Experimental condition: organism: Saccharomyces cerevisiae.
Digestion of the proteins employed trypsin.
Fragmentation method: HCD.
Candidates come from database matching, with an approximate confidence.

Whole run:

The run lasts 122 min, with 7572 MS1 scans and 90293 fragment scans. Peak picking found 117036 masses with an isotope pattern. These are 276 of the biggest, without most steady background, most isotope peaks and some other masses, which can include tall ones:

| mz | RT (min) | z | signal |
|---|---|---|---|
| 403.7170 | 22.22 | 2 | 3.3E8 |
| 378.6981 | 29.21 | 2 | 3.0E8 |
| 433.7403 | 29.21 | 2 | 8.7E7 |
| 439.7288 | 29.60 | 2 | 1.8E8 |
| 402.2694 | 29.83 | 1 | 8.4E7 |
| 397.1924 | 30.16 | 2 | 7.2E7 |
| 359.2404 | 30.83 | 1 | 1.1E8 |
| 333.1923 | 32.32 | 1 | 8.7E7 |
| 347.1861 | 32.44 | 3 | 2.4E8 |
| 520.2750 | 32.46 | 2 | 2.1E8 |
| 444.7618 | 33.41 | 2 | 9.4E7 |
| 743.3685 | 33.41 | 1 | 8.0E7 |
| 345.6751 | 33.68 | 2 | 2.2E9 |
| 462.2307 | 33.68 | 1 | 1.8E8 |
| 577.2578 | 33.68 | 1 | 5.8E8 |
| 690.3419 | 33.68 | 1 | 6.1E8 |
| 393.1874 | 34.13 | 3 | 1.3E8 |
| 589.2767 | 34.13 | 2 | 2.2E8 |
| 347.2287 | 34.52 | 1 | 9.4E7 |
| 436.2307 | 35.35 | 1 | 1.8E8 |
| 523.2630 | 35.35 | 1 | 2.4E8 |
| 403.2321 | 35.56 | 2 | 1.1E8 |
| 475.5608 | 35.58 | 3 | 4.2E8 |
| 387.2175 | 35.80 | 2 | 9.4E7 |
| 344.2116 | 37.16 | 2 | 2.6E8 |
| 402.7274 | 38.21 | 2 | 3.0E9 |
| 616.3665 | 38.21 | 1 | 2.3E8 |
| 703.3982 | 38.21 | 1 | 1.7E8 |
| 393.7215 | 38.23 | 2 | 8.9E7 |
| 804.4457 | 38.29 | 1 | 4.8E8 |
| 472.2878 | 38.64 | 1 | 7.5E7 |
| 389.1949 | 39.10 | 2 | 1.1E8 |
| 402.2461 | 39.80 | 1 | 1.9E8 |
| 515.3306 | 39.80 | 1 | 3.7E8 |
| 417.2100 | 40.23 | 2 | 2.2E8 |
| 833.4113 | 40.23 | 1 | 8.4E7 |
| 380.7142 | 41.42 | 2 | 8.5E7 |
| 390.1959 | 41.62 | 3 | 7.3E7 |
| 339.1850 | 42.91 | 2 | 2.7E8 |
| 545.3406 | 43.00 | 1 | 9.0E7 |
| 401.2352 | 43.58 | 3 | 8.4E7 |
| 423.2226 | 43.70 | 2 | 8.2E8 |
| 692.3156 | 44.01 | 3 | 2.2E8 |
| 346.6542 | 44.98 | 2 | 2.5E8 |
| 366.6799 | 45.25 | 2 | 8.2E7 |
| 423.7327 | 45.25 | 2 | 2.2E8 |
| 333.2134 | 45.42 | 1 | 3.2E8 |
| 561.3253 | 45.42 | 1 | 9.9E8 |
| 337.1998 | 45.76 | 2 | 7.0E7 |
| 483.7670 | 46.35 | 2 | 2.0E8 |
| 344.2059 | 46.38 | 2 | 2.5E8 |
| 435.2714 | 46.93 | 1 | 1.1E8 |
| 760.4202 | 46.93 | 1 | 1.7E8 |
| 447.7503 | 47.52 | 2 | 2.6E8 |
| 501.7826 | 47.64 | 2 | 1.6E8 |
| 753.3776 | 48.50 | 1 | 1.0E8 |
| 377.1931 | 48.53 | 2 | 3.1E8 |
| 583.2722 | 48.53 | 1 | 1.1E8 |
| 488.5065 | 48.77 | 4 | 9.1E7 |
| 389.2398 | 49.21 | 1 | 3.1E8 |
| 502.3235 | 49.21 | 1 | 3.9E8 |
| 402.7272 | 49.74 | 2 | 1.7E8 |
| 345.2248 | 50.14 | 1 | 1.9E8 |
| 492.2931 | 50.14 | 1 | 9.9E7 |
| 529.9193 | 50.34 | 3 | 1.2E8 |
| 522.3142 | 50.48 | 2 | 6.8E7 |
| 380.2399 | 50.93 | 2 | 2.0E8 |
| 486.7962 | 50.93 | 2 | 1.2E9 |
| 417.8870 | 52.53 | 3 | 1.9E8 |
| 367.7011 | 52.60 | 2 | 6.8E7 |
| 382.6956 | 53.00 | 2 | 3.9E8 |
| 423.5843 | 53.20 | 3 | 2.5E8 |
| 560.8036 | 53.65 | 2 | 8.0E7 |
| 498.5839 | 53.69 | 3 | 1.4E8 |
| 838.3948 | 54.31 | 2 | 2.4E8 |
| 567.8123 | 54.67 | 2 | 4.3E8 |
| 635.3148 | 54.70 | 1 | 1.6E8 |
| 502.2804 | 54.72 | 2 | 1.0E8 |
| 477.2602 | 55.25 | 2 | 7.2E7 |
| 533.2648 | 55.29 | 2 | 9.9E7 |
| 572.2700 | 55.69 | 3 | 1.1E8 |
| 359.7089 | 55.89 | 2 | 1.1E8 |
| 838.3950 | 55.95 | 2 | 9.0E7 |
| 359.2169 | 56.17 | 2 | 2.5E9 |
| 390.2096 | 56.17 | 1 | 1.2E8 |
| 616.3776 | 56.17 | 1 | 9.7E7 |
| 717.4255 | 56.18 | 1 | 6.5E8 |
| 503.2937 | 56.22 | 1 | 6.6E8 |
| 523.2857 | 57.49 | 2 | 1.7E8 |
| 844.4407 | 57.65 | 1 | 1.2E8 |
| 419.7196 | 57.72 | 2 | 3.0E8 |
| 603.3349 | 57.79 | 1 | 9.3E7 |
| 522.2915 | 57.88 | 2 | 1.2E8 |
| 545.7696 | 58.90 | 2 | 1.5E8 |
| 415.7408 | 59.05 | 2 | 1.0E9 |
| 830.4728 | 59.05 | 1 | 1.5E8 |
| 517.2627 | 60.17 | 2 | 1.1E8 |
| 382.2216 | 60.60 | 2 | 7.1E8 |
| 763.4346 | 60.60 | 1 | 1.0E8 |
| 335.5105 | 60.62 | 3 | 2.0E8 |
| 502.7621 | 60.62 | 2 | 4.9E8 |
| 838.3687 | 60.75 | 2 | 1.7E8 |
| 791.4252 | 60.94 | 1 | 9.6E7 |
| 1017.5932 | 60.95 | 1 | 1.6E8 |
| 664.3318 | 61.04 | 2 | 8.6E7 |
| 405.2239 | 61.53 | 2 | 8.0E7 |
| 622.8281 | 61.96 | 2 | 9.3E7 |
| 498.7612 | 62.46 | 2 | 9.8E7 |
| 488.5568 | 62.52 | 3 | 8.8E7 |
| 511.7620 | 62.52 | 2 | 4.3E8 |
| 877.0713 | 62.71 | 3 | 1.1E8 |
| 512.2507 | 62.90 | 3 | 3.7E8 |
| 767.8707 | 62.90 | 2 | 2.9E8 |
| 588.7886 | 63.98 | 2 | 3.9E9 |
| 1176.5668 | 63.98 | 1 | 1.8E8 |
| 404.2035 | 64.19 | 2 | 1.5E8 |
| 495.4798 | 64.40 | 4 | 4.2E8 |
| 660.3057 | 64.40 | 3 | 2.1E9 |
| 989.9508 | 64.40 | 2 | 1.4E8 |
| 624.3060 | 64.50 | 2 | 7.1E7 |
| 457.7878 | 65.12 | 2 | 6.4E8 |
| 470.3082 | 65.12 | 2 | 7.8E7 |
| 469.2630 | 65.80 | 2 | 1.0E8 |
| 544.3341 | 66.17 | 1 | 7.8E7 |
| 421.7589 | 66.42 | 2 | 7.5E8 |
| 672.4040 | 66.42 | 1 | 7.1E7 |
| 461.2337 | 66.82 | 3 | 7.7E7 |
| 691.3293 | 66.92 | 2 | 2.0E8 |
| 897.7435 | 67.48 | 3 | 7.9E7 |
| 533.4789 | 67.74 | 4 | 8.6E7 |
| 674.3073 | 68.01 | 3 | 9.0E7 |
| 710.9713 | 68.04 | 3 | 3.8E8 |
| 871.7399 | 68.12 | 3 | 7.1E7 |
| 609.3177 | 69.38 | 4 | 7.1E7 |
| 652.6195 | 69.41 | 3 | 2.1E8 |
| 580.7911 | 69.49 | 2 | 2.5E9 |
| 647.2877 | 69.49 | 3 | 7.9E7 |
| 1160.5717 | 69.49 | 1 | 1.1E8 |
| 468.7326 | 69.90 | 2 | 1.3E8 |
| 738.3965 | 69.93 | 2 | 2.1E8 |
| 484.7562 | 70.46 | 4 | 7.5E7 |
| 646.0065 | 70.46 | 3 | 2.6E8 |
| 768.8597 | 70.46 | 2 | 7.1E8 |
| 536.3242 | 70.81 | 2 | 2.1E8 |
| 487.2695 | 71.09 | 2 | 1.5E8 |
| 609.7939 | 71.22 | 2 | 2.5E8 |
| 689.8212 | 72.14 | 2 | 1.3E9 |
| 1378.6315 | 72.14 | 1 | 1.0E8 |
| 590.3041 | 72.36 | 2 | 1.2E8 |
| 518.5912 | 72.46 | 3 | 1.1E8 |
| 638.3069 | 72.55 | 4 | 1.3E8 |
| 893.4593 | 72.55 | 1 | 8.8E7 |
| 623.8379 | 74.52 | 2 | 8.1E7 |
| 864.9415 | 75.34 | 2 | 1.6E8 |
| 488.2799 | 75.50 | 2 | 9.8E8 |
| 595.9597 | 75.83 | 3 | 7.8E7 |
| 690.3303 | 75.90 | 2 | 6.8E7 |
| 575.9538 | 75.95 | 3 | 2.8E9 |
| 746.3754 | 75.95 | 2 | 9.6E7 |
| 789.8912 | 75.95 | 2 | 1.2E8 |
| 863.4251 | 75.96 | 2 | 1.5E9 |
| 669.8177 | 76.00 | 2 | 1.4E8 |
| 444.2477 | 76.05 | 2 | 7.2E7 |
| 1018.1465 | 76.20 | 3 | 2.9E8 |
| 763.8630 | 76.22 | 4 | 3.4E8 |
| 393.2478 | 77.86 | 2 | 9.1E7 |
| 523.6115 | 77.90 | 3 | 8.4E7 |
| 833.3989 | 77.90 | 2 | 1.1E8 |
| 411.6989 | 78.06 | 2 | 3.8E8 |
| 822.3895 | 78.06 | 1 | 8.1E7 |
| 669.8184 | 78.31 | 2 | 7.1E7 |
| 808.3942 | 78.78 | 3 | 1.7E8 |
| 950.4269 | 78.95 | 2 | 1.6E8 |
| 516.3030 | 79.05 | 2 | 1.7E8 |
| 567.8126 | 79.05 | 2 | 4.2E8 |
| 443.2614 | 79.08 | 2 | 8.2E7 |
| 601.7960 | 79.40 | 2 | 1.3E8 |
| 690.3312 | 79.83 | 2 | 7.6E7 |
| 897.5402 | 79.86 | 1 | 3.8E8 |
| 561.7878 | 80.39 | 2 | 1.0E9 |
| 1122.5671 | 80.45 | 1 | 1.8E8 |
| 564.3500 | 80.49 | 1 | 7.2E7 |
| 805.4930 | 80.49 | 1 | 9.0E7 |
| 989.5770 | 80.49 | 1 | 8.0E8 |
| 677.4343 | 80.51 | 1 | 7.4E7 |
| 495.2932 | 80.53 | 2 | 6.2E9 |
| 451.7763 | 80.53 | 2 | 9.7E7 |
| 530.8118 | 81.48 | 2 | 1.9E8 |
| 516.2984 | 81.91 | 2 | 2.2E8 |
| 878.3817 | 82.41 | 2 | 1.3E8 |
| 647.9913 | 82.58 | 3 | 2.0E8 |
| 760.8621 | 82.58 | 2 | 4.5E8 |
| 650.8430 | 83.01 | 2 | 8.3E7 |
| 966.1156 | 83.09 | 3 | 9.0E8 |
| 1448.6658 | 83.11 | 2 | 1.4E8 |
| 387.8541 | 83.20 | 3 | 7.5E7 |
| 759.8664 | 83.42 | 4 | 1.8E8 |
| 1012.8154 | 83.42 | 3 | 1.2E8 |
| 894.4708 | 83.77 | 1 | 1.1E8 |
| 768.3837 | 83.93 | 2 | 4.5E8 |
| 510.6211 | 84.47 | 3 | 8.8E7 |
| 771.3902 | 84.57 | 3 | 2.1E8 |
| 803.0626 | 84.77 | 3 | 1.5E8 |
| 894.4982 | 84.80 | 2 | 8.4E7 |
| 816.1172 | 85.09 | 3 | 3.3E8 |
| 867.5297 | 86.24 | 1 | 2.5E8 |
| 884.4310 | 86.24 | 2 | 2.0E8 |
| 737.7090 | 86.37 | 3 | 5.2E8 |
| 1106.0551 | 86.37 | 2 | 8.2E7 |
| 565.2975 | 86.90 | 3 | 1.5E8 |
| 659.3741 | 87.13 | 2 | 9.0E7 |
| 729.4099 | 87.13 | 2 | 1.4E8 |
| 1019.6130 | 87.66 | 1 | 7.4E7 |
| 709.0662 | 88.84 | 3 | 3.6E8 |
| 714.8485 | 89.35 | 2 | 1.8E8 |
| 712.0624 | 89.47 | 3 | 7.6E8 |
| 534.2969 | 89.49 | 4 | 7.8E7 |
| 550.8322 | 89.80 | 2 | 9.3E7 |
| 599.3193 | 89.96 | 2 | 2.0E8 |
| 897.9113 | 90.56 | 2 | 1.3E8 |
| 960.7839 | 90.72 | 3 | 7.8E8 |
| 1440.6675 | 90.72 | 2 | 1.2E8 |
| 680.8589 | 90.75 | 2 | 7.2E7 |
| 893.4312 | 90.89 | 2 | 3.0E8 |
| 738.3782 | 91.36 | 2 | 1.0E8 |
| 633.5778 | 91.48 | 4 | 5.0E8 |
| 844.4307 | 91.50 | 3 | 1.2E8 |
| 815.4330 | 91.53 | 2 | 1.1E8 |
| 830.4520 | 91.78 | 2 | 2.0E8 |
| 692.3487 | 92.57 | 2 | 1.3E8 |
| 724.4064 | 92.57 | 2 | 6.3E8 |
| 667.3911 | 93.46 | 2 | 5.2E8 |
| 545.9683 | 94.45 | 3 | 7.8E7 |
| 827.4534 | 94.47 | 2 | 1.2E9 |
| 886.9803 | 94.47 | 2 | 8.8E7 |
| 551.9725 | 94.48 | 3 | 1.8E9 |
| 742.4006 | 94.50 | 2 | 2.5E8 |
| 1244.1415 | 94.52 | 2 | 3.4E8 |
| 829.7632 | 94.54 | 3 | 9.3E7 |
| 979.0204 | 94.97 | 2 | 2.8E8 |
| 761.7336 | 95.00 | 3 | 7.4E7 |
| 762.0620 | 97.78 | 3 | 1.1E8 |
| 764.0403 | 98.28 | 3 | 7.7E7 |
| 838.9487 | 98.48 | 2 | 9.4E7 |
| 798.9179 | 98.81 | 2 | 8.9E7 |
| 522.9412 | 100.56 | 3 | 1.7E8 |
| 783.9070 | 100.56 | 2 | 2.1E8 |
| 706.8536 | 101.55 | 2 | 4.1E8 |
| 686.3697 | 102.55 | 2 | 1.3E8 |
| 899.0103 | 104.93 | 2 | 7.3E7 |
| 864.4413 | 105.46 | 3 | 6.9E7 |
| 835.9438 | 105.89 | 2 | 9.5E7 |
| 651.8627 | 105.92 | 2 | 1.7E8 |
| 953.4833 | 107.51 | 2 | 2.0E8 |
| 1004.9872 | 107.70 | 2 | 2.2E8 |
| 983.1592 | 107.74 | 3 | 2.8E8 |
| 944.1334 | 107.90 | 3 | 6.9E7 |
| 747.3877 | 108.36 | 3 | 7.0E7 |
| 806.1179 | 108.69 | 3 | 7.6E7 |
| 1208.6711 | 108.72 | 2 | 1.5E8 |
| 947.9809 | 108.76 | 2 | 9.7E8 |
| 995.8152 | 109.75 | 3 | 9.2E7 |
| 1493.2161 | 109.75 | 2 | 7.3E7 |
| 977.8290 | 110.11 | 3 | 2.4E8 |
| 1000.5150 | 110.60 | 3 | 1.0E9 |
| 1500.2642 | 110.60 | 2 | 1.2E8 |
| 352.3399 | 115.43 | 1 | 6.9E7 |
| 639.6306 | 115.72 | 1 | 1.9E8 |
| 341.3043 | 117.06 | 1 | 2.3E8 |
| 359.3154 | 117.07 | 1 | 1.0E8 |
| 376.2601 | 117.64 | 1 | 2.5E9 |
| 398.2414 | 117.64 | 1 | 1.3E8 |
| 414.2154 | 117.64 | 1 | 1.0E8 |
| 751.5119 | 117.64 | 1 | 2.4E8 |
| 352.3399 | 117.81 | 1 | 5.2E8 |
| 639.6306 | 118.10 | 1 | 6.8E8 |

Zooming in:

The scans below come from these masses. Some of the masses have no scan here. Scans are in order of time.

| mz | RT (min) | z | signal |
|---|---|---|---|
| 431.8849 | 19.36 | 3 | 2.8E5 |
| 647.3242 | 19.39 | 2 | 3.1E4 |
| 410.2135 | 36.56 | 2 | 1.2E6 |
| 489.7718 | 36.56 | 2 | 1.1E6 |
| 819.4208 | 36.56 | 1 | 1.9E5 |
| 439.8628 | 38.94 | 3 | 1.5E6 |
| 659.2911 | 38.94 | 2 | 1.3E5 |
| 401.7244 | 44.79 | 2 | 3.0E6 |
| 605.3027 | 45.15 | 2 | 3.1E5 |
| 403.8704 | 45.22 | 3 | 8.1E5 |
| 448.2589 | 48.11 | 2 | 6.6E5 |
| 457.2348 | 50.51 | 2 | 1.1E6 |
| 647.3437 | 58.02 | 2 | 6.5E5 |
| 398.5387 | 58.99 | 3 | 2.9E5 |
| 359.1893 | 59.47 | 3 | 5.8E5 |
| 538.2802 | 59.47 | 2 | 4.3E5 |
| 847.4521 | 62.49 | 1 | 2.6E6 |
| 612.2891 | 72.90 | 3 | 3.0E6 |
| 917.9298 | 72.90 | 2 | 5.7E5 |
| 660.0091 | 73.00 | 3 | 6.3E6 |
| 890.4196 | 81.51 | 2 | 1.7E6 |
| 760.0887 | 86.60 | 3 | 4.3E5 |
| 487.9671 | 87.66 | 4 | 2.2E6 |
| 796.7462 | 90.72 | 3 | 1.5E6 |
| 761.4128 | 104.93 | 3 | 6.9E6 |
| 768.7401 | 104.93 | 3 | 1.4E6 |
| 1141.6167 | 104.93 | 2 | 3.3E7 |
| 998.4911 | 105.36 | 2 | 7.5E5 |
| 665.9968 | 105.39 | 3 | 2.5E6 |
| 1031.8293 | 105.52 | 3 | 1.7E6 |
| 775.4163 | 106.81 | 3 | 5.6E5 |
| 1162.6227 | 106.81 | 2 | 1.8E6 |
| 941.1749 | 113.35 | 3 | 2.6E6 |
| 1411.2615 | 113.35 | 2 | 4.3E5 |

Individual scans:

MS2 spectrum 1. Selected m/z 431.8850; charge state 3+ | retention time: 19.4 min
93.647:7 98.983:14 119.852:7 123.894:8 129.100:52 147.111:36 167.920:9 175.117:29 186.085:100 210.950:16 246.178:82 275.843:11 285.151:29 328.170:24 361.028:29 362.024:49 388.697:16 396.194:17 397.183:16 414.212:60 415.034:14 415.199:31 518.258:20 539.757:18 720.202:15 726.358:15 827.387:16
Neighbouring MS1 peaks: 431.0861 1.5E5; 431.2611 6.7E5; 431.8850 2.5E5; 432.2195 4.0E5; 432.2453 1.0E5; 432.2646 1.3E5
Peak assignments: y1+ +R (175.117) | y4+ +NQT (518.258) | y5++ +H (328.170) | y6+ +A (726.358) | y7++ +T (414.212) | y9++ +NH (539.757) | b7++ (388.697)
Interpretation: SKNHTAHNQTR
Posterior probability: 0.99

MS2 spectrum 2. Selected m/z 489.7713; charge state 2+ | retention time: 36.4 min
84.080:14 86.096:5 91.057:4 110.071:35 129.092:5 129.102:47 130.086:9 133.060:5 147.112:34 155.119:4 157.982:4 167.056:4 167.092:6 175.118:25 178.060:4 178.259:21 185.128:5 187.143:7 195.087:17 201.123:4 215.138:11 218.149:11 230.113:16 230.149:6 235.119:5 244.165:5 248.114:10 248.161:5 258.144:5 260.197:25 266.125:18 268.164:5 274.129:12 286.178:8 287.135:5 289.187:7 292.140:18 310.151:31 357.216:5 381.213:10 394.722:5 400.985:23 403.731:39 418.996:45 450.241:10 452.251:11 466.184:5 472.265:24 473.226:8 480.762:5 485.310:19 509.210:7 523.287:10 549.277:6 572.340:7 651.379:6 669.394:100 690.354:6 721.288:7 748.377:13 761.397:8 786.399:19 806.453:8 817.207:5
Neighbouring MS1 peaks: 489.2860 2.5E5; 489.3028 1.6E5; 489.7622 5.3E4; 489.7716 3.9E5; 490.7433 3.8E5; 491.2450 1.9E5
Peak assignments: y1+ +K (147.112) | y2+ +A (218.149) | y3+ +A (289.187) | y5+ +PV (485.310) | y6+ +S (572.340) | y7+ +P (669.394) | y8+ +H (806.453) | y8++ (403.731) | b3+ +ATH (310.151) | b7+ (690.354) | b8+ +A (761.397) | y1-H2O+ (129.102) | y1-NH3+ (130.086) | y2-NH3+ (201.123) | y7-H2O+ (651.379) | y8-H2O++ (394.722) | b3-H2O+ (292.140) | precursor-H2O++ (480.762) | internal-HP (235.119) | internal-PVA (268.164) | internal-PSPV (381.213) | internal-PSPVA (452.251) | internal-PSPVAA (523.287) | immonium K-NH3 (84.080) | immonium H (110.071)
Interpretation: ATHPSPVAAK
Posterior probability: 0.99

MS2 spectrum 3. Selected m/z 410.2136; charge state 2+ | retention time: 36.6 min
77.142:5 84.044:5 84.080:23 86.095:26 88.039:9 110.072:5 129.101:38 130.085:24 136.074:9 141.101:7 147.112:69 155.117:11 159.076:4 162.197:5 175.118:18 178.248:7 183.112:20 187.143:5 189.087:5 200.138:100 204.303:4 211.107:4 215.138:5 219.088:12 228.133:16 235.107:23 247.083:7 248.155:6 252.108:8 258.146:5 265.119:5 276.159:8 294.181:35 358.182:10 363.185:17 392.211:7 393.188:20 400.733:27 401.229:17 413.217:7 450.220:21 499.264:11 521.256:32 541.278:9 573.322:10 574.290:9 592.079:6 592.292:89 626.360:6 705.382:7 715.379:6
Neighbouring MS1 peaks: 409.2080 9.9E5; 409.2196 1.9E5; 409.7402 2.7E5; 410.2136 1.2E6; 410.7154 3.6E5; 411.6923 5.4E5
Peak assignments: y1+ +K (147.112) | y2+ +E (276.159) | y3+ +S (363.185) | y4+ +S (450.220) | y5+ +A (521.256) | y6+ +A (592.292) | y7+ +L (705.382) | b2+ +NL (228.133) | y1-H2O+ (129.101) | y1-NH3+ (130.085) | y2-H2O+ (258.146) | y6-H2O+ (574.290) | b2-NH3+ (211.107) | a2+ (200.138) | internal-AS (159.076) | immonium E-H2O (84.044) | immonium K-NH3 (84.080) | immonium L/I (86.095)
Interpretation: NLAASSEK
Posterior probability: 0.99

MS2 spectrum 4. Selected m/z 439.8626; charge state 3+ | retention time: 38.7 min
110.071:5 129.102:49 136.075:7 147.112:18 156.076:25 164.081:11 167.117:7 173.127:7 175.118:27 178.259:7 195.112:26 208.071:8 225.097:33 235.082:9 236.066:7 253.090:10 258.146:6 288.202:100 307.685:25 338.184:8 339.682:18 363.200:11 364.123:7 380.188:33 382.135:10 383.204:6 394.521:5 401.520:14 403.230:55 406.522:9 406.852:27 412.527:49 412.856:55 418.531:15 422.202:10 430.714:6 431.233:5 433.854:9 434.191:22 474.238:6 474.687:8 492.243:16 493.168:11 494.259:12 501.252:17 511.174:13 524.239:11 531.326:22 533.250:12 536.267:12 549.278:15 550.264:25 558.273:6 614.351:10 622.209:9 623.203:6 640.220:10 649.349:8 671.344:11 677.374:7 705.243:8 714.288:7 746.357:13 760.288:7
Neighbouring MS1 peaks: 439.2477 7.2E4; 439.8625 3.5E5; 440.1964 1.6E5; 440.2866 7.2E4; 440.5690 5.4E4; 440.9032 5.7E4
Peak assignments: y1+ +R (175.118) | y2+ +L (288.202) | y3+ +D (403.230) | y4+ +K (531.326) | y5++ +M(+15.99) (339.682) | y8++ +EEE (533.250) | y9+++ +H (401.520) | b2+ +N(+0.98)H (253.090) | b3+ +E (382.135) | b4+ +E (511.174) | b5+ +E (640.220) | y5-CH4SO++ (307.685) | y8-H2O++ (524.239) | b2-H2O+ (235.082) | b2-NH3+ (236.066) | b3-H2O+ (364.123) | b4-H2O+ (493.168) | b5-H2O+ (622.209) | b5-NH3+ (623.203) | a2+ (225.097) | precursor-CH4SO+++ (418.531) | precursor-H2O+++ (433.854) | precursor-NH3+++ (434.191) | immonium H (110.071)
Interpretation: N(+0.98)HEEEM(+15.99)KDLR
Posterior probability: 0.99

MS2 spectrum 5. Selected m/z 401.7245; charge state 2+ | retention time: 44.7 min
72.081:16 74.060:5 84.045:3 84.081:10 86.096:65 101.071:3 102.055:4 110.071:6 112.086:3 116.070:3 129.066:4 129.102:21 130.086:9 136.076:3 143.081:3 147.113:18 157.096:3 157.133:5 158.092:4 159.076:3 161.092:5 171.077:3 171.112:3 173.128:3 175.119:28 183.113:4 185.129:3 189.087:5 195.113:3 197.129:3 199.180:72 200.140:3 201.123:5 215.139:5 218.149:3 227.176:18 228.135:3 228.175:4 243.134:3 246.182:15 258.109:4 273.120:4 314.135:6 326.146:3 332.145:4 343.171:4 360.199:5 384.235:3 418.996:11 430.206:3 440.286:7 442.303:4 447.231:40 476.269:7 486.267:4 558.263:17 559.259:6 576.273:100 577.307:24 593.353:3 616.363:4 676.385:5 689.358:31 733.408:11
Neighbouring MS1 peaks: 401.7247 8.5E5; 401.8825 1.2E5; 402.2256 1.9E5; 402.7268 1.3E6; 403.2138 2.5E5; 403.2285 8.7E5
Peak assignments: y1+ +R (175.119) | y3+ +GQ (360.199) | y4+ +S (447.231) | y5+ +E (576.273) | y6+ +L (689.358) | b2+ +LL (227.176) | y1-NH3+ (158.092) | y3-NH3+ (343.171) | y4-NH3+ (430.206) | y5-H2O+ (558.263) | a2+ (199.180) | internal-LE-CO (215.139) | internal-LE (243.134) | internal-SGQ (273.120) | immonium E-H2O (84.045) | immonium L/I (86.096) | immonium Q (101.071) | immonium E (102.055) | immonium R-NH3 (112.086)
Interpretation: LLESGQR
Posterior probability: 0.85

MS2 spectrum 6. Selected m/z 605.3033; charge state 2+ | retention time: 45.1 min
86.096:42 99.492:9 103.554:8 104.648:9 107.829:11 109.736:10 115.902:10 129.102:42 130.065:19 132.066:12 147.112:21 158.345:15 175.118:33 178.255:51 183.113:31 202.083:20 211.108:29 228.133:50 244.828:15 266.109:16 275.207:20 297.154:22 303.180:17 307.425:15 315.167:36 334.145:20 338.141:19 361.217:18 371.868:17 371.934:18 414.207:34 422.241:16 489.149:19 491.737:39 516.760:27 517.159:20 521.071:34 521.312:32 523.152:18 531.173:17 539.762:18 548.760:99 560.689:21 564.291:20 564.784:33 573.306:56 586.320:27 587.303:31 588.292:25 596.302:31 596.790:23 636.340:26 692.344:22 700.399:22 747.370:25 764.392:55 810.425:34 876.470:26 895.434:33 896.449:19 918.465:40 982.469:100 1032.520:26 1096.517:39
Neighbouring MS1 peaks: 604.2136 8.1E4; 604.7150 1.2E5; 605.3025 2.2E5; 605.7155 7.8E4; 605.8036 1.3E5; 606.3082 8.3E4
Peak assignments: y1+ +K (147.112) | y2+ +K (275.207) | y3+ +M(+15.99) (422.241) | y4+ +V (521.312) | y5+ +D (636.340) | y6+ +Q (764.392) | y7+ +M (895.434) | y8+ +S (982.469) | y8++ (491.737) | y9+ +N (1096.517) | y9++ (548.760) | b2+ +IN (228.133) | b3+ +S (315.167) | y1-H2O+ (129.102) | y6-CH4SO+ (700.399) | y6-NH3+ (747.370) | y8-CH4SO+ (918.465) | y9-CH4SO++ (516.760) | y9-H2O++ (539.762) | b2-NH3+ (211.108) | b3-H2O+ (297.154) | precursor-CH4SO++ (573.306) | precursor-H2O++ (596.302) | precursor-NH3++ (596.790) | internal-NS (202.083) | immonium L/I (86.096)
Interpretation: INSMQDVM(+15.99)KK
Posterior probability: 0.99

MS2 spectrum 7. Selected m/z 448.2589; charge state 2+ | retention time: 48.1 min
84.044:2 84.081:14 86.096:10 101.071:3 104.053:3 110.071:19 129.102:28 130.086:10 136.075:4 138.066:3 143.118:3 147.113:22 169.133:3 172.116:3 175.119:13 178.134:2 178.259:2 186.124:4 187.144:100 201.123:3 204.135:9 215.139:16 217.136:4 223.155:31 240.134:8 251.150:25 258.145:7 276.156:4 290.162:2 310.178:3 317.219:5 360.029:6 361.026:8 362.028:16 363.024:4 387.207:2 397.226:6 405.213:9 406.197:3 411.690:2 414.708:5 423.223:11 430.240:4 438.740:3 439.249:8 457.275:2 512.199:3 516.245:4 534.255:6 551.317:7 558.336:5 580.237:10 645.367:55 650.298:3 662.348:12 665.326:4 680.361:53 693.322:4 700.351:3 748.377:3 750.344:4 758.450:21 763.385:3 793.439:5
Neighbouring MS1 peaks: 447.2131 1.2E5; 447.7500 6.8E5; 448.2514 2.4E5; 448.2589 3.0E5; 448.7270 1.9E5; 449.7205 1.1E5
Peak assignments: y1+ +R (175.119) | y6+ (558.336) | y7+ +S (645.367) | y8+ +L (758.450) | b2+ +HL (251.150) | a2+ (223.155) | precursor-H2O++ (439.249) | immonium L/I (86.096) | immonium H (110.071)
Interpretation: HLSAAGAIR
Posterior probability: 0.80
Not ruled out: HLGDRLGK (confidence 0.10)

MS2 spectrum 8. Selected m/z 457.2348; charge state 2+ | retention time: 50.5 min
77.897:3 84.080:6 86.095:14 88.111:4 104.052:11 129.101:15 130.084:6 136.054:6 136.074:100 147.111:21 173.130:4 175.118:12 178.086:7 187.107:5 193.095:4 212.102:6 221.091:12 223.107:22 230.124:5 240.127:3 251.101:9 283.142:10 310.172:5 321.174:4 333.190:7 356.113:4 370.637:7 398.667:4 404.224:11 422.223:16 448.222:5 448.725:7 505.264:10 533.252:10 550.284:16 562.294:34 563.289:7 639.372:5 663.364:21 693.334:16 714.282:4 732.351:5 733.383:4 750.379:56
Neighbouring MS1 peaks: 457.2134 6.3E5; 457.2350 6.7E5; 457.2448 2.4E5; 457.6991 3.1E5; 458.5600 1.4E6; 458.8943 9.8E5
Peak assignments: y1+ +K (147.111) | y3+ +SS (321.174) | y4+ +T (422.223) | y5+ +Q (550.284) | y6+ +I (663.364) | b2+ +YS (251.101) | y1-H2O+ (129.101) | y1-NH3+ (130.084) | y5-NH3+ (533.252) | a2+ (223.107) | precursor-NH3++ (448.725) | immonium K-NH3 (84.080) | immonium L/I (86.095) | immonium Y (136.074)
Interpretation: YSIQTSSK
Posterior probability: 0.99

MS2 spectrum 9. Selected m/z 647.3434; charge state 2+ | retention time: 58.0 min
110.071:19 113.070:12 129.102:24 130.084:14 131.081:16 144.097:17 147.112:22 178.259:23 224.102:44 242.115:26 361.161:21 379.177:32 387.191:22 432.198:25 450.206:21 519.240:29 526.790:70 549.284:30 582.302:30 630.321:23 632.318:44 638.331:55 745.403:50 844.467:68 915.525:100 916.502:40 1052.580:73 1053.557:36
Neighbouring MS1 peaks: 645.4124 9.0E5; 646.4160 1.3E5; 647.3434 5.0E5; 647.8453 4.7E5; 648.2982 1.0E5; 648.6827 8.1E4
Peak assignments: y1+ +K (147.112) | y4+ +DQE (519.240) | y5+ +L (632.318) | y6+ +I (745.403) | y7+ +V (844.467) | y8+ +A (915.525) | y9+ +H (1052.580) | y9++ (526.790) | b2+ +(+42.01)-AQ (242.115) | b3+ +H (379.177) | b4+ +A (450.206) | b5+ +V (549.284) | y1-H2O+ (129.102) | y1-NH3+ (130.084) | y3-NH3+ (387.191) | y10-NH3++ (582.302) | b2-H2O+ (224.102) | b3-H2O+ (361.161) | b4-H2O+ (432.198) | precursor-H2O++ (638.331) | immonium H (110.071)
Interpretation: (+42.01)-AQHAVILDQEK
Posterior probability: 0.65

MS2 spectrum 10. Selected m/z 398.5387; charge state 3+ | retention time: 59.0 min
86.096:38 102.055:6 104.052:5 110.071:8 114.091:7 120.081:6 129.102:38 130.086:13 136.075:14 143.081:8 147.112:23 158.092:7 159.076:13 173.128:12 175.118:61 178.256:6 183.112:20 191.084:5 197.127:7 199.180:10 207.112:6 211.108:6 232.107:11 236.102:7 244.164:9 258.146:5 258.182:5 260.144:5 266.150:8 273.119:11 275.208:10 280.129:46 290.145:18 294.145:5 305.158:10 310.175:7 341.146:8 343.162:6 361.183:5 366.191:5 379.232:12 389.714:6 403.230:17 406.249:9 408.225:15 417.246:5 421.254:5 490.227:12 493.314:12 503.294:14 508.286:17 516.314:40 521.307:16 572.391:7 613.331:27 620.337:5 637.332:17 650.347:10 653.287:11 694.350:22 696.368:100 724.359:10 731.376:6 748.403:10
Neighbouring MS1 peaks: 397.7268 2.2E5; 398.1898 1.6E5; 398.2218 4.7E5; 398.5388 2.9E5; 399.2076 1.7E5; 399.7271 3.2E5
Compared with scan 6, this peptide measures about 16.00 Da lighter. Recurring here: scan 6's y1+ and y2+. Shifted by that mass: scan 6's y3+ to 406.249, y5+ to 620.337, y6+ to 748.403.
Peak assignments: y1+ +K (147.112) | y2+ +K (275.208) | y3+ +M (406.249) | y5+ +DV (620.337) | y6+ +Q (748.403) | y1-H2O+ (129.102) | y1-NH3+ (130.086) | y2-NH3+ (258.182) | y6-NH3+ (731.376) | y6-NH3++ (366.191) | b2-NH3+ (211.108) | immonium L/I (86.096) | immonium M (104.052)
Interpretation: INSMQDVMKK
Posterior probability: 0.90

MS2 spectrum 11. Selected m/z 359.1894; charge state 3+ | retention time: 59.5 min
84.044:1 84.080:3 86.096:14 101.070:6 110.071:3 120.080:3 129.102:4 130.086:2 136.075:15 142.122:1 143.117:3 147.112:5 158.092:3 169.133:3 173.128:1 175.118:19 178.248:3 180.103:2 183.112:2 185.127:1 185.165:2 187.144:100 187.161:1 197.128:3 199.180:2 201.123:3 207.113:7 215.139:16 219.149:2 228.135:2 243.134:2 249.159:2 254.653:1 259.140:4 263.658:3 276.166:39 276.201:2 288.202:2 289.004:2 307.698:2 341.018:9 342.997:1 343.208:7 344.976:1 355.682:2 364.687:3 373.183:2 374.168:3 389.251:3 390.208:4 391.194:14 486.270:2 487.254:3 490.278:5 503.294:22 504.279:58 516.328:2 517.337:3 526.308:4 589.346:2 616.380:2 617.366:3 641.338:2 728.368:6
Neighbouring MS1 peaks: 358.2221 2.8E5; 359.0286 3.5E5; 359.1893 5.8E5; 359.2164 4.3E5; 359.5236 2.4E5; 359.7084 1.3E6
Peak assignments: y1+ +R (175.118) | y2+ +L (288.202) | y3+ +T (389.251) | y4+ +H (526.308) | y4++ (263.658) | y5+ +D (641.338) | y6+ +S (728.368) | y6++ (364.687) | y1-NH3+ (158.092) | y4-H2O++ (254.653) | y6-H2O++ (355.682) | a2+ (207.113) | immonium L/I (86.096) | immonium H (110.071) | immonium Y (136.075)
Interpretation: AYLSDHTLR
Posterior probability: 0.99

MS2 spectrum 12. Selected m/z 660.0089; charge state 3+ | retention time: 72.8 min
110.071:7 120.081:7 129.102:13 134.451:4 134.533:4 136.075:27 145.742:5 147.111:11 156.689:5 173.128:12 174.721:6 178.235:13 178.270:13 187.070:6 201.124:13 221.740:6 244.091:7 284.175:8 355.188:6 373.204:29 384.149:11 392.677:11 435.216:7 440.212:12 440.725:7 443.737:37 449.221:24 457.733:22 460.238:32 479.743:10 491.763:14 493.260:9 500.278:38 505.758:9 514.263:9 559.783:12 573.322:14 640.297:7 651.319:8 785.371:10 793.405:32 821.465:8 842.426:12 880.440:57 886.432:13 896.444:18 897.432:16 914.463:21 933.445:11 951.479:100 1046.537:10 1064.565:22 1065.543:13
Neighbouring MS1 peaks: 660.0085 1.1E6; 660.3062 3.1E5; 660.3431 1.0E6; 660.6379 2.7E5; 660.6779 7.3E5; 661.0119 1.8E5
Peak assignments: y1+ +K (147.111) | y7+ (793.405) | y8+ +S (880.440) | y8++ (440.725) | y10+ +AL (1064.565) | b9+ (914.463) | y1-H2O+ (129.102) | y11-NH3++ (559.783) | b9-H2O+ (896.444) | b9-NH3+ (897.432)
Interpretation: TDALQISNAALSSSTQKN(+0.98)K
Posterior probability: 0.45

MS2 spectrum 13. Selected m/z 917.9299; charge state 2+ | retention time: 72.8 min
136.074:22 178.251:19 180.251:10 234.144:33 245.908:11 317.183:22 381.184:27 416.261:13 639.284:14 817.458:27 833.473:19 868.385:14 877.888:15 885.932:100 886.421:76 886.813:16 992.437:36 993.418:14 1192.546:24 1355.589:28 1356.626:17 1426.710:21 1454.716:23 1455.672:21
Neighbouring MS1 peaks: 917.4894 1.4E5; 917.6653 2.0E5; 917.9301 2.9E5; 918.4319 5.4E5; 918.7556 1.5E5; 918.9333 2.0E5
Peak assignments: y2+ +SK (234.144) | y3+ +M(+15.99) (381.184) | b8+ (992.437) | b10+ +VT (1192.546) | b11+ +Y (1355.589) | y3-CH4SO+ (317.183) | precursor-CH4SO++ (885.932) | immonium Y (136.074)
Interpretation: LSEERDFDVTYVM(+15.99)SK
Posterior probability: 0.90

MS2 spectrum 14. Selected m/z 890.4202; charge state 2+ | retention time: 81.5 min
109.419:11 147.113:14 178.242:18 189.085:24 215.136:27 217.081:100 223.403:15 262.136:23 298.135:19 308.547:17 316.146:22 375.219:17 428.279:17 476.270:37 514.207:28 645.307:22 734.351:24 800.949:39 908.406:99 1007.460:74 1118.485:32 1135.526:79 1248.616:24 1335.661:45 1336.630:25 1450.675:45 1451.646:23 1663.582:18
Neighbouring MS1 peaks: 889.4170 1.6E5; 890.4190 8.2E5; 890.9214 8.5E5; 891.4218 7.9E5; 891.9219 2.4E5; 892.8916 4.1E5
Peak assignments: y1+ +K (147.113) | y2+ +D (262.136) | y3+ +I (375.219) | y4+ +T (476.270) | y6+ +EE (734.351) | y7+ +C[+71.0371] (908.406) | y8+ +V (1007.460) | y9+ +Q (1135.526) | y10+ +L (1248.616) | y11+ +S (1335.661) | y12+ +D (1450.675) | b2+ +SE (217.081) | b6+ (645.307) | y9-NH3+ (1118.485) | b5-H2O+ (514.207) | a2+ (189.085) | internal-TI (215.136)
Interpretation: SEIDSLQVC[+71.0371]EETIDK
Posterior probability: 0.90

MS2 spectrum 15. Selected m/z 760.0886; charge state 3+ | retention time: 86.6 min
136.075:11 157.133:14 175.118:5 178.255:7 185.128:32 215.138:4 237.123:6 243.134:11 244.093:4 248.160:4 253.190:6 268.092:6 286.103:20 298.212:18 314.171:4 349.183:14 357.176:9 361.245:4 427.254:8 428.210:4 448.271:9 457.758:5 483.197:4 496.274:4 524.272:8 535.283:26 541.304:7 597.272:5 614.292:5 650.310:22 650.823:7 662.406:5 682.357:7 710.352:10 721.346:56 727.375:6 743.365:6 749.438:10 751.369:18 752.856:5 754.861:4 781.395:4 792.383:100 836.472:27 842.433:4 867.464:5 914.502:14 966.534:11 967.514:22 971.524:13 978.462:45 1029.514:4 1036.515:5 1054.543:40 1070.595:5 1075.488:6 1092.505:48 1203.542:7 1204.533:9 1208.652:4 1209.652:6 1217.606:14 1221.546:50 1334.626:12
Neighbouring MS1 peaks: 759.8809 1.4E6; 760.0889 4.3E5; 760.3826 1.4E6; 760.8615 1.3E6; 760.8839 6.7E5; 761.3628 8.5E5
Peak assignments: y1+ +R (175.118) | y9+ (914.502) | y9++ (457.758) | y10+ +G (971.524) | y11+ +V (1070.595) | b8+ (867.464) | b9+ +V (966.534) | b11+ +LE (1208.652) | b7-NH3+ (751.369) | b11+ M+1 (1209.652)
Interpretation: AQIRPSDVVLEVGPGTGNLTVR
Posterior probability: 0.90
Further peaks fit a co-eluting peptide: RDGVLDSVTDQDSKDSTYSMSSTLSLTK, 4+, precursor 759.86. Ions: y2+ (248.160) | y3+ (361.245) | b5+ (541.304) | y6+ (662.406) | b7+ (743.365) | y7+ (749.438) | y8+ (836.472) | b8+ (842.433) | y9+ (967.514) | y10+ (1054.543) | y11+ (1217.606)

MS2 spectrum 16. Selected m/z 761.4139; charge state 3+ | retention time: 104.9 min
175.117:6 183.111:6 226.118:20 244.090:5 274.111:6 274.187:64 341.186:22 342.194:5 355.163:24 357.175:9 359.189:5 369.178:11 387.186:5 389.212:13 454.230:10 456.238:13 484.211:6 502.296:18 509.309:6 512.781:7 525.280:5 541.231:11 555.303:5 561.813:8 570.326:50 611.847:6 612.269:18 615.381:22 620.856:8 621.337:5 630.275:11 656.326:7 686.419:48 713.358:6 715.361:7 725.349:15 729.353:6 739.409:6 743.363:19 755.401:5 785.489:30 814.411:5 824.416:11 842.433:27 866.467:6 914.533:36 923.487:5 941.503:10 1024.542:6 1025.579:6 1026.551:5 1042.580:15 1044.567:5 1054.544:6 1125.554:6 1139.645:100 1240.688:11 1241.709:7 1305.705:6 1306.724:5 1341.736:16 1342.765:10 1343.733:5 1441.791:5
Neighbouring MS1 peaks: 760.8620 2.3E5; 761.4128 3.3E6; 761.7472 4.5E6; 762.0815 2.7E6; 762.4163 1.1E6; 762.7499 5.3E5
Peak assignments: y1+ +R (175.117) | y2+ +V (274.187) | y3+ +D (389.212) | y4+ +L (502.296) | y5+ +L (615.381) | y6+ +A (686.419) | y7+ +V (785.489) | y8+ +E (914.533) | y9+ +Q (1042.580) | y10+ +P (1139.645) | y10++ (570.326) | y11+ +T (1240.688) | y11++ (620.856) | y12+ +T (1341.736) | b4+ (387.186) | b7+ +DGA (630.275) | b8+ +L (743.363) | b9+ +V (842.433) | b10+ +V (941.503) | y9-NH3+ (1025.579) | y10-NH3++ (561.813) | y11-H2O++ (611.847) | b4-H2O+ (369.178) | b5-H2O+ (484.211) | b6-H2O+ (541.231) | b7-H2O+ (612.269) | b8-H2O+ (725.349) | b9-H2O+ (824.416) | b10-H2O+ (923.487) | b11-H2O+ (1024.542) | a8+ (715.361) | precursor-H2O+++ (755.401) | internal-PQ (226.118) | internal-PQE (355.163) | internal-QEV (357.175) | internal-PQEV (454.230)
Interpretation: ESGIDGALVVTTPQEVALLDVR
Posterior probability: 0.99

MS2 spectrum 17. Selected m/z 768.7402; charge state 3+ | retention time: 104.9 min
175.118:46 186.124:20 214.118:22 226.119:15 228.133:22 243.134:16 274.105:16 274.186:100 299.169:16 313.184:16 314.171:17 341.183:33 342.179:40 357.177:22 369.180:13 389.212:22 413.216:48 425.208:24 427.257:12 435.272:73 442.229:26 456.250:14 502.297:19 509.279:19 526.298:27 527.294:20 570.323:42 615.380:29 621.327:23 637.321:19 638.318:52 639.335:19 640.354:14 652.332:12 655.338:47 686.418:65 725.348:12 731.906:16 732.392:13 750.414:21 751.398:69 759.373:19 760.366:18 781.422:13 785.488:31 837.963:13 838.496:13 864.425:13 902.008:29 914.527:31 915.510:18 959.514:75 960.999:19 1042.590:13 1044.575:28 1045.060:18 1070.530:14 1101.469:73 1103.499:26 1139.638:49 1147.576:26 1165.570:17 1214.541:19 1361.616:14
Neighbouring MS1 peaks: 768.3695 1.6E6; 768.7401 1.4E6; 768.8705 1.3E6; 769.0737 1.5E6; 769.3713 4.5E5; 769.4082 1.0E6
Peak assignments: no assignments
Interpretation: not identified

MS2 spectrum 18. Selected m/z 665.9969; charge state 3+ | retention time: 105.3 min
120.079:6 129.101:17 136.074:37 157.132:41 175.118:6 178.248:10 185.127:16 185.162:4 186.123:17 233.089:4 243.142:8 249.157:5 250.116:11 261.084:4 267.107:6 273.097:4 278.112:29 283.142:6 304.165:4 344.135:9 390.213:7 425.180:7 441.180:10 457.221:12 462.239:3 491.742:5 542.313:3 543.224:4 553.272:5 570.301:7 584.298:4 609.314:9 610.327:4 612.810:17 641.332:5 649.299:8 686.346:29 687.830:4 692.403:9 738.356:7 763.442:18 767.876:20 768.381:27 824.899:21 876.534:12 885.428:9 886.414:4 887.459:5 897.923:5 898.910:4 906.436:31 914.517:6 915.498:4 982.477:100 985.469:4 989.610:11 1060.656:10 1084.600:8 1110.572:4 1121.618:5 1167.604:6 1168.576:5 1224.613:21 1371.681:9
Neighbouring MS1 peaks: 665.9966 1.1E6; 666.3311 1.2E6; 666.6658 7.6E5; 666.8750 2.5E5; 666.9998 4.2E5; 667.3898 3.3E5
Peak assignments: y1+ +R (175.118) | y4+ +TWF (609.314) | y5+ +E (738.356) | y6+ +F (885.428) | y7+ +P (982.477) | y7++ (491.742) | y8+ +K (1110.572) | y9+ +G (1167.604) | y9++ (584.298) | y10+ +G (1224.613) | y10++ (612.810) | y11+ +F (1371.681) | y11++ (686.346) | y12++ +Y (767.876) | y13++ +N (824.899) | y14++ +Y (906.436) | b2+ +AL (185.127) | b4+ +YN (462.239) | b8+ (886.414) | y14-NH3++ (897.923) | a2+ (157.132) | internal-GK (186.123) | internal-YN-CO (250.116) | internal-YN (278.112) | internal-FGGK (390.213) | internal-NYF (425.180) | internal-YNY (441.180) | immonium F (120.079) | immonium Y (136.074) | y12++ M+1 (768.381)
Interpretation: ALYNYFGGKPFETWFR
Posterior probability: 0.99

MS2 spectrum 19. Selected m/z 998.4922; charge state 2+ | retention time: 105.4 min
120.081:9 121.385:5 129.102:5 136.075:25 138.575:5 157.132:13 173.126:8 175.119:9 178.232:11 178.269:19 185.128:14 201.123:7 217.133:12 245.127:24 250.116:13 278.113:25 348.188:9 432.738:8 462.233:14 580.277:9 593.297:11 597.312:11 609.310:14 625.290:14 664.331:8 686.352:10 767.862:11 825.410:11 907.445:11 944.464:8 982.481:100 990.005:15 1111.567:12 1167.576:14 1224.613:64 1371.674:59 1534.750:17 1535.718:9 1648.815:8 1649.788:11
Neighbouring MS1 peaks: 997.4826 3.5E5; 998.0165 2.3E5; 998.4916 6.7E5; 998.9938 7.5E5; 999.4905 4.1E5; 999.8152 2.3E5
The same neutral mass as scan 18, in a different charge state and at about the same time. The peaks in common include scan 18's b2+, b4+, y1+, y4+, y7+, y10+, y11+ and y11++.
Peak assignments: y1+ +R (175.119) | y4+ +TWF (609.310) | y7+ +PFE (982.481) | y9+ +GK (1167.576) | y10+ +G (1224.613) | y11+ +F (1371.674) | y11++ (686.352) | y12+ +Y (1534.750) | y13+ +N (1648.815) | b2+ +AL (185.128) | b3+ +Y (348.188) | b4+ +N (462.233) | b5+ +Y (625.290) | b10+ (1111.567) | a2+ (157.132) | internal-PF-CO (217.133) | internal-PF (245.127) | internal-YN-CO (250.116) | internal-YN (278.113) | immonium F (120.081) | immonium Y (136.075)
Interpretation: ALYNYFGGKPFETWFR
Posterior probability: 0.99

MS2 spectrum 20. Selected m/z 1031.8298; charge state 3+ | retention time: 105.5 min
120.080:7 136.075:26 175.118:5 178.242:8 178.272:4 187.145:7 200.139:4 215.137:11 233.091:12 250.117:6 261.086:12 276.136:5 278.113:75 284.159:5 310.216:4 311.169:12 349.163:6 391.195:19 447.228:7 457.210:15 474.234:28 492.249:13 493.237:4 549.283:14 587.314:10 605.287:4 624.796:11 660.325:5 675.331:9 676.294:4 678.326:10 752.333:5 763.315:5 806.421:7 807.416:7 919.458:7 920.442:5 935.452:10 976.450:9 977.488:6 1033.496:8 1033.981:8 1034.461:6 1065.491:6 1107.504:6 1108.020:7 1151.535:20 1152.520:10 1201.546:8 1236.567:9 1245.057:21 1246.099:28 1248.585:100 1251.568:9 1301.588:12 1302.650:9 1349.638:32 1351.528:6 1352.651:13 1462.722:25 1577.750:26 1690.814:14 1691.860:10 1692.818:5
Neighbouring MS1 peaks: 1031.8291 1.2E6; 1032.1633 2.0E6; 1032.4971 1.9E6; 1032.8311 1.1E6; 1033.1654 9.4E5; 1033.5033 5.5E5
Peak assignments: y1+ +R (175.118) | y2+ +C[+71.0371] (349.163) | y4+ +SL (549.283) | y5+ +E (678.326) | y6+ +K (806.421) | y7+ +E (935.452) | y9+ +SE (1151.535) | y10+ +P (1248.585) | y10++ (624.796) | y11+ +T (1349.638) | y11++ (675.331) | y12+ +L (1462.722) | y13+ +D (1577.750) | y14+ +L (1690.814) | y15++ +F (919.458) | y17++ +DN (1033.981) | y18++ +F (1107.504) | y20++ +TS (1201.546) | y21++ +S (1245.057) | b2+ +YN (278.113) | b3+ +L (391.195) | b4+ +T (492.249) | y5-H2O+ (660.325) | y21-NH3++ (1236.567) | b2-NH3+ (261.086) | b4-H2O+ (474.234) | b5-H2O+ (587.314) | a2+ (250.117) | internal-LT-CO (187.145) | internal-LT (215.137) | immonium F (120.080) | immonium Y (136.075)
Interpretation: YNLTISTSFDNFLDLTPSEEKESLC[+71.0371]R
Posterior probability: 0.90

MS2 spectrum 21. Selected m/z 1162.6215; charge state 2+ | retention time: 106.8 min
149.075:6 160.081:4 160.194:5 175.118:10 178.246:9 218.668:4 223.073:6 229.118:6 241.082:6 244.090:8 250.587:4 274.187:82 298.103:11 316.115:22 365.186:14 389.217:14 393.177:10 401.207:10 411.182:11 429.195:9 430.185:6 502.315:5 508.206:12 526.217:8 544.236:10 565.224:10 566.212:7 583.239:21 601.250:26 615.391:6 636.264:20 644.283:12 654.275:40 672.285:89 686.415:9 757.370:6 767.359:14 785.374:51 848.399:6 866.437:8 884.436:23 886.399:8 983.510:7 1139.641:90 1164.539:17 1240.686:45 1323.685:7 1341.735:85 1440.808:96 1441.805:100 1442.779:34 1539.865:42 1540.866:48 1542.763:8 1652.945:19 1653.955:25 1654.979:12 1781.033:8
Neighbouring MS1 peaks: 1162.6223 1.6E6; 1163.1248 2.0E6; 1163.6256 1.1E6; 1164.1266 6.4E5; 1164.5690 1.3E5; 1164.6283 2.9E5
Against scan 16, the neutral mass is about 42.01 Da heavier. The peaks in common include scan 16's y1+, y2+, y3+, y5+, y6+, y10+, y11+ and y12+. Moved by the same mass: scan 16's b4+ to 429.195, b7+ to 672.285, b8+ to 785.374, b9+ to 884.436, b10+ to 983.510.
Peak assignments: y1+ +R (175.118) | y2+ +V (274.187) | y3+ +D (389.217) | y5+ +LL (615.391) | y6+ +A (686.415) | y10+ (1139.641) | y11+ +T (1240.686) | y12+ +T (1341.735) | y13+ +V (1440.808) | y14+ +V (1539.865) | y15+ +L (1652.945) | y17+ +GA (1781.033) | b3+ +(+42.01)-ESG (316.115) | b4+ +I (429.195) | b6+ +DG (601.250) | b7+ +A (672.285) | b8+ +L (785.374) | b9+ +V (884.436) | b10+ +V (983.510) | b2-H2O+ (241.082) | b3-H2O+ (298.103) | b4-H2O+ (411.182) | b5-H2O+ (526.217) | b6-H2O+ (583.239) | b7-H2O+ (654.275) | b8-H2O+ (767.359) | b9-H2O+ (866.437) | a8+ (757.370) | internal-ID (229.118) | y13+ M+1 (1441.805) | y14+ M+1 (1540.866) | y15+ M+1 (1653.955)
Interpretation: (+42.01)-ESGIDGALVVTTPQEVALLDVR
Posterior probability: 0.80

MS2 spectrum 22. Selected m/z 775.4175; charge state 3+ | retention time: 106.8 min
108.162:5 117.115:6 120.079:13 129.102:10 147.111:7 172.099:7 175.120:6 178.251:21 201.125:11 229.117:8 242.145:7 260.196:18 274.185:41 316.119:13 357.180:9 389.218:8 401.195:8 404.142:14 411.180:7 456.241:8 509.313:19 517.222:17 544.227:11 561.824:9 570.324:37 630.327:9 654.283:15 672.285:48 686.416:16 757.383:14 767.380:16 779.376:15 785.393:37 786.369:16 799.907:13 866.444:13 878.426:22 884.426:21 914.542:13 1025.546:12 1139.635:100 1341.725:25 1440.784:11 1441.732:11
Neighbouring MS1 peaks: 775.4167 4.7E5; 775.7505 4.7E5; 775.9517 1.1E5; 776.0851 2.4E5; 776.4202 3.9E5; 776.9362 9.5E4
Relative to scan 16, the neutral mass is about 42.01 Da heavier. Recurring here: scan 16's y1+, y2+, y3+, y6+, y8+, y10+, y10++ and y12+. Moved by the same mass: that scan's b7+ to 672.285, b9+ to 884.426.
Peak assignments: y1+ +R (175.120) | y2+ +V (274.185) | y3+ +D (389.218) | y6+ +ALL (686.416) | y8+ +EV (914.542) | y10+ +PQ (1139.635) | y10++ (570.324) | y12+ +TT (1341.725) | y13+ +V (1440.784) | b3+ +(+42.01)-ESG (316.119) | b5+ +ID (544.227) | b7+ +GA (672.285) | b9+ +LV (884.426) | y9-NH3+ (1025.546) | b4-H2O+ (411.180) | b7-H2O+ (654.283) | internal-VT (201.125) | internal-ID (229.117)
Interpretation: (+42.01)-ESGIDGALVVTTPQEVALLDVR
Posterior probability: 0.85

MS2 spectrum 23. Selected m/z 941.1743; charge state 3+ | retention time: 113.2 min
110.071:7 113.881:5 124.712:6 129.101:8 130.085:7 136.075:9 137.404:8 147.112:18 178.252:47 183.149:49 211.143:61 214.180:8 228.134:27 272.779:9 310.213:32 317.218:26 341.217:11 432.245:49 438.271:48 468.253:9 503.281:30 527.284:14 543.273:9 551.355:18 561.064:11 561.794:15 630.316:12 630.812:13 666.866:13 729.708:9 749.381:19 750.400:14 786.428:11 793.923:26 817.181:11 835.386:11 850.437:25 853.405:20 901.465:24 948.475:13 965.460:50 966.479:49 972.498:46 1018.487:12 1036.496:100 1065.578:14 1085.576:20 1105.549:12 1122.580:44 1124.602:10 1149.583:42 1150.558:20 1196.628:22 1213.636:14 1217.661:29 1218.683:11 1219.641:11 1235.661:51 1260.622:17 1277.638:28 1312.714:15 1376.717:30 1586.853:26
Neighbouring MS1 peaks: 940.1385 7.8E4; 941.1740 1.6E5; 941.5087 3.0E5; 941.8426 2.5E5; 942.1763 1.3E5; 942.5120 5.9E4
Peak assignments: y1+ +K (147.112) | y3+ +GI (317.218) | y4+ +N(+0.98) (432.245) | y5+ +A (503.281) | y7+ +M(+15.99)V (749.381) | y8+ +T (850.437) | y9+ +D (965.460) | y10+ +A (1036.496) | y11+ +L (1149.583) | y12+ +Q (1277.638) | y13+ +V (1376.717) | y15+ +PI (1586.853) | y15++ (793.923) | b8+ (853.405) | b9+ +I (966.479) | b10+ +V (1065.578) | b11+ +G (1122.580) | b12+ +I (1235.661) | y1-H2O+ (129.101) | y1-NH3+ (130.085) | y9-CH4SO+ (901.465) | y10-CH4SO+ (972.498) | y10-H2O+ (1018.487) | y11-CH4SO+ (1085.576) | y12-CH4SO+ (1213.636) | y12-NH3+ (1260.622) | y12-H2O++ (630.316) | y12-NH3++ (630.812) | y13-CH4SO+ (1312.714) | b8-H2O+ (835.386) | b9-H2O+ (948.475) | b12-H2O+ (1217.661) | internal-IP-CO (183.149) | internal-IP (211.143) | internal-VQ (228.134) | internal-PIV (310.213) | internal-IVQ (341.217) | internal-PIVQ (438.271) | internal-PIVQL (551.355) | immonium Y (136.075)
Interpretation: YGIDTVFGIVGIPIVQLADTM(+15.99)VAN(+0.98)GIK
Posterior probability: 0.99

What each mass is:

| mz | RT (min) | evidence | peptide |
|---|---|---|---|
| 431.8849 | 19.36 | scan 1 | SKNHTAHNQTR |
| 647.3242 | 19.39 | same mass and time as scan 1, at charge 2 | SKNHTAHNQTR |
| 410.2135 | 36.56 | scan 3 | NLAASSEK |
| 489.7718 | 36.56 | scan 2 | ATHPSPVAAK |
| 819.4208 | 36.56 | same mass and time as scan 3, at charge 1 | NLAASSEK |
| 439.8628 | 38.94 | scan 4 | N(+0.98)HEEEM(+15.99)KDLR |
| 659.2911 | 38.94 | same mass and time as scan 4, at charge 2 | N(+0.98)HEEEM(+15.99)KDLR |
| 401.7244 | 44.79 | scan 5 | LLESGQR |
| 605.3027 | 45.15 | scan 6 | INSMQDVM(+15.99)KK |
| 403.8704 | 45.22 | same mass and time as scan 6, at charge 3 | INSMQDVM(+15.99)KK |
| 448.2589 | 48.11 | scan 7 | HLSAAGAIR (uncertain) |
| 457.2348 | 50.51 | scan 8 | YSIQTSSK |
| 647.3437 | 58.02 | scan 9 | (+42.01)-AQHAVILDQEK (uncertain) |
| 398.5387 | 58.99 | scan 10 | INSMQDVMKK |
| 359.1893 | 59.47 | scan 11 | AYLSDHTLR |
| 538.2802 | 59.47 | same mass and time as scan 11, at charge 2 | AYLSDHTLR |
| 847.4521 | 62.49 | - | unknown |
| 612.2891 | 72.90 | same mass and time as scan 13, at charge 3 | LSEERDFDVTYVM(+15.99)SK |
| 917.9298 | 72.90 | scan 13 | LSEERDFDVTYVM(+15.99)SK |
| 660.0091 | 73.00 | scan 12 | TDALQISNAALSSSTQKN(+0.98)K (only a guess) |
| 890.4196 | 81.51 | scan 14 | SEIDSLQVC[+71.0371]EETIDK |
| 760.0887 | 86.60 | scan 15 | AQIRPSDVVLEVGPGTGNLTVR |
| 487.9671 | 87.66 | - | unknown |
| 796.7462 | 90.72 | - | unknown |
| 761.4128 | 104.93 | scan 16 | ESGIDGALVVTTPQEVALLDVR |
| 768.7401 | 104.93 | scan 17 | unknown |
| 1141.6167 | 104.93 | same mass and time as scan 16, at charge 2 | ESGIDGALVVTTPQEVALLDVR |
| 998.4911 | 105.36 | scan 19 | ALYNYFGGKPFETWFR |
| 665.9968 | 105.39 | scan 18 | ALYNYFGGKPFETWFR |
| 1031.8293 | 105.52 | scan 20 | YNLTISTSFDNFLDLTPSEEKESLC[+71.0371]R |
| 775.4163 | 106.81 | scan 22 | (+42.01)-ESGIDGALVVTTPQEVALLDVR |
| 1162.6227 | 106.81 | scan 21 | (+42.01)-ESGIDGALVVTTPQEVALLDVR (uncertain) |
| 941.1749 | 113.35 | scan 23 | YGIDTVFGIVGIPIVQLADTM(+15.99)VAN(+0.98)GIK |
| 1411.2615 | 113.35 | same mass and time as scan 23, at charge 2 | YGIDTVFGIVGIPIVQLADTM(+15.99)VAN(+0.98)GIK |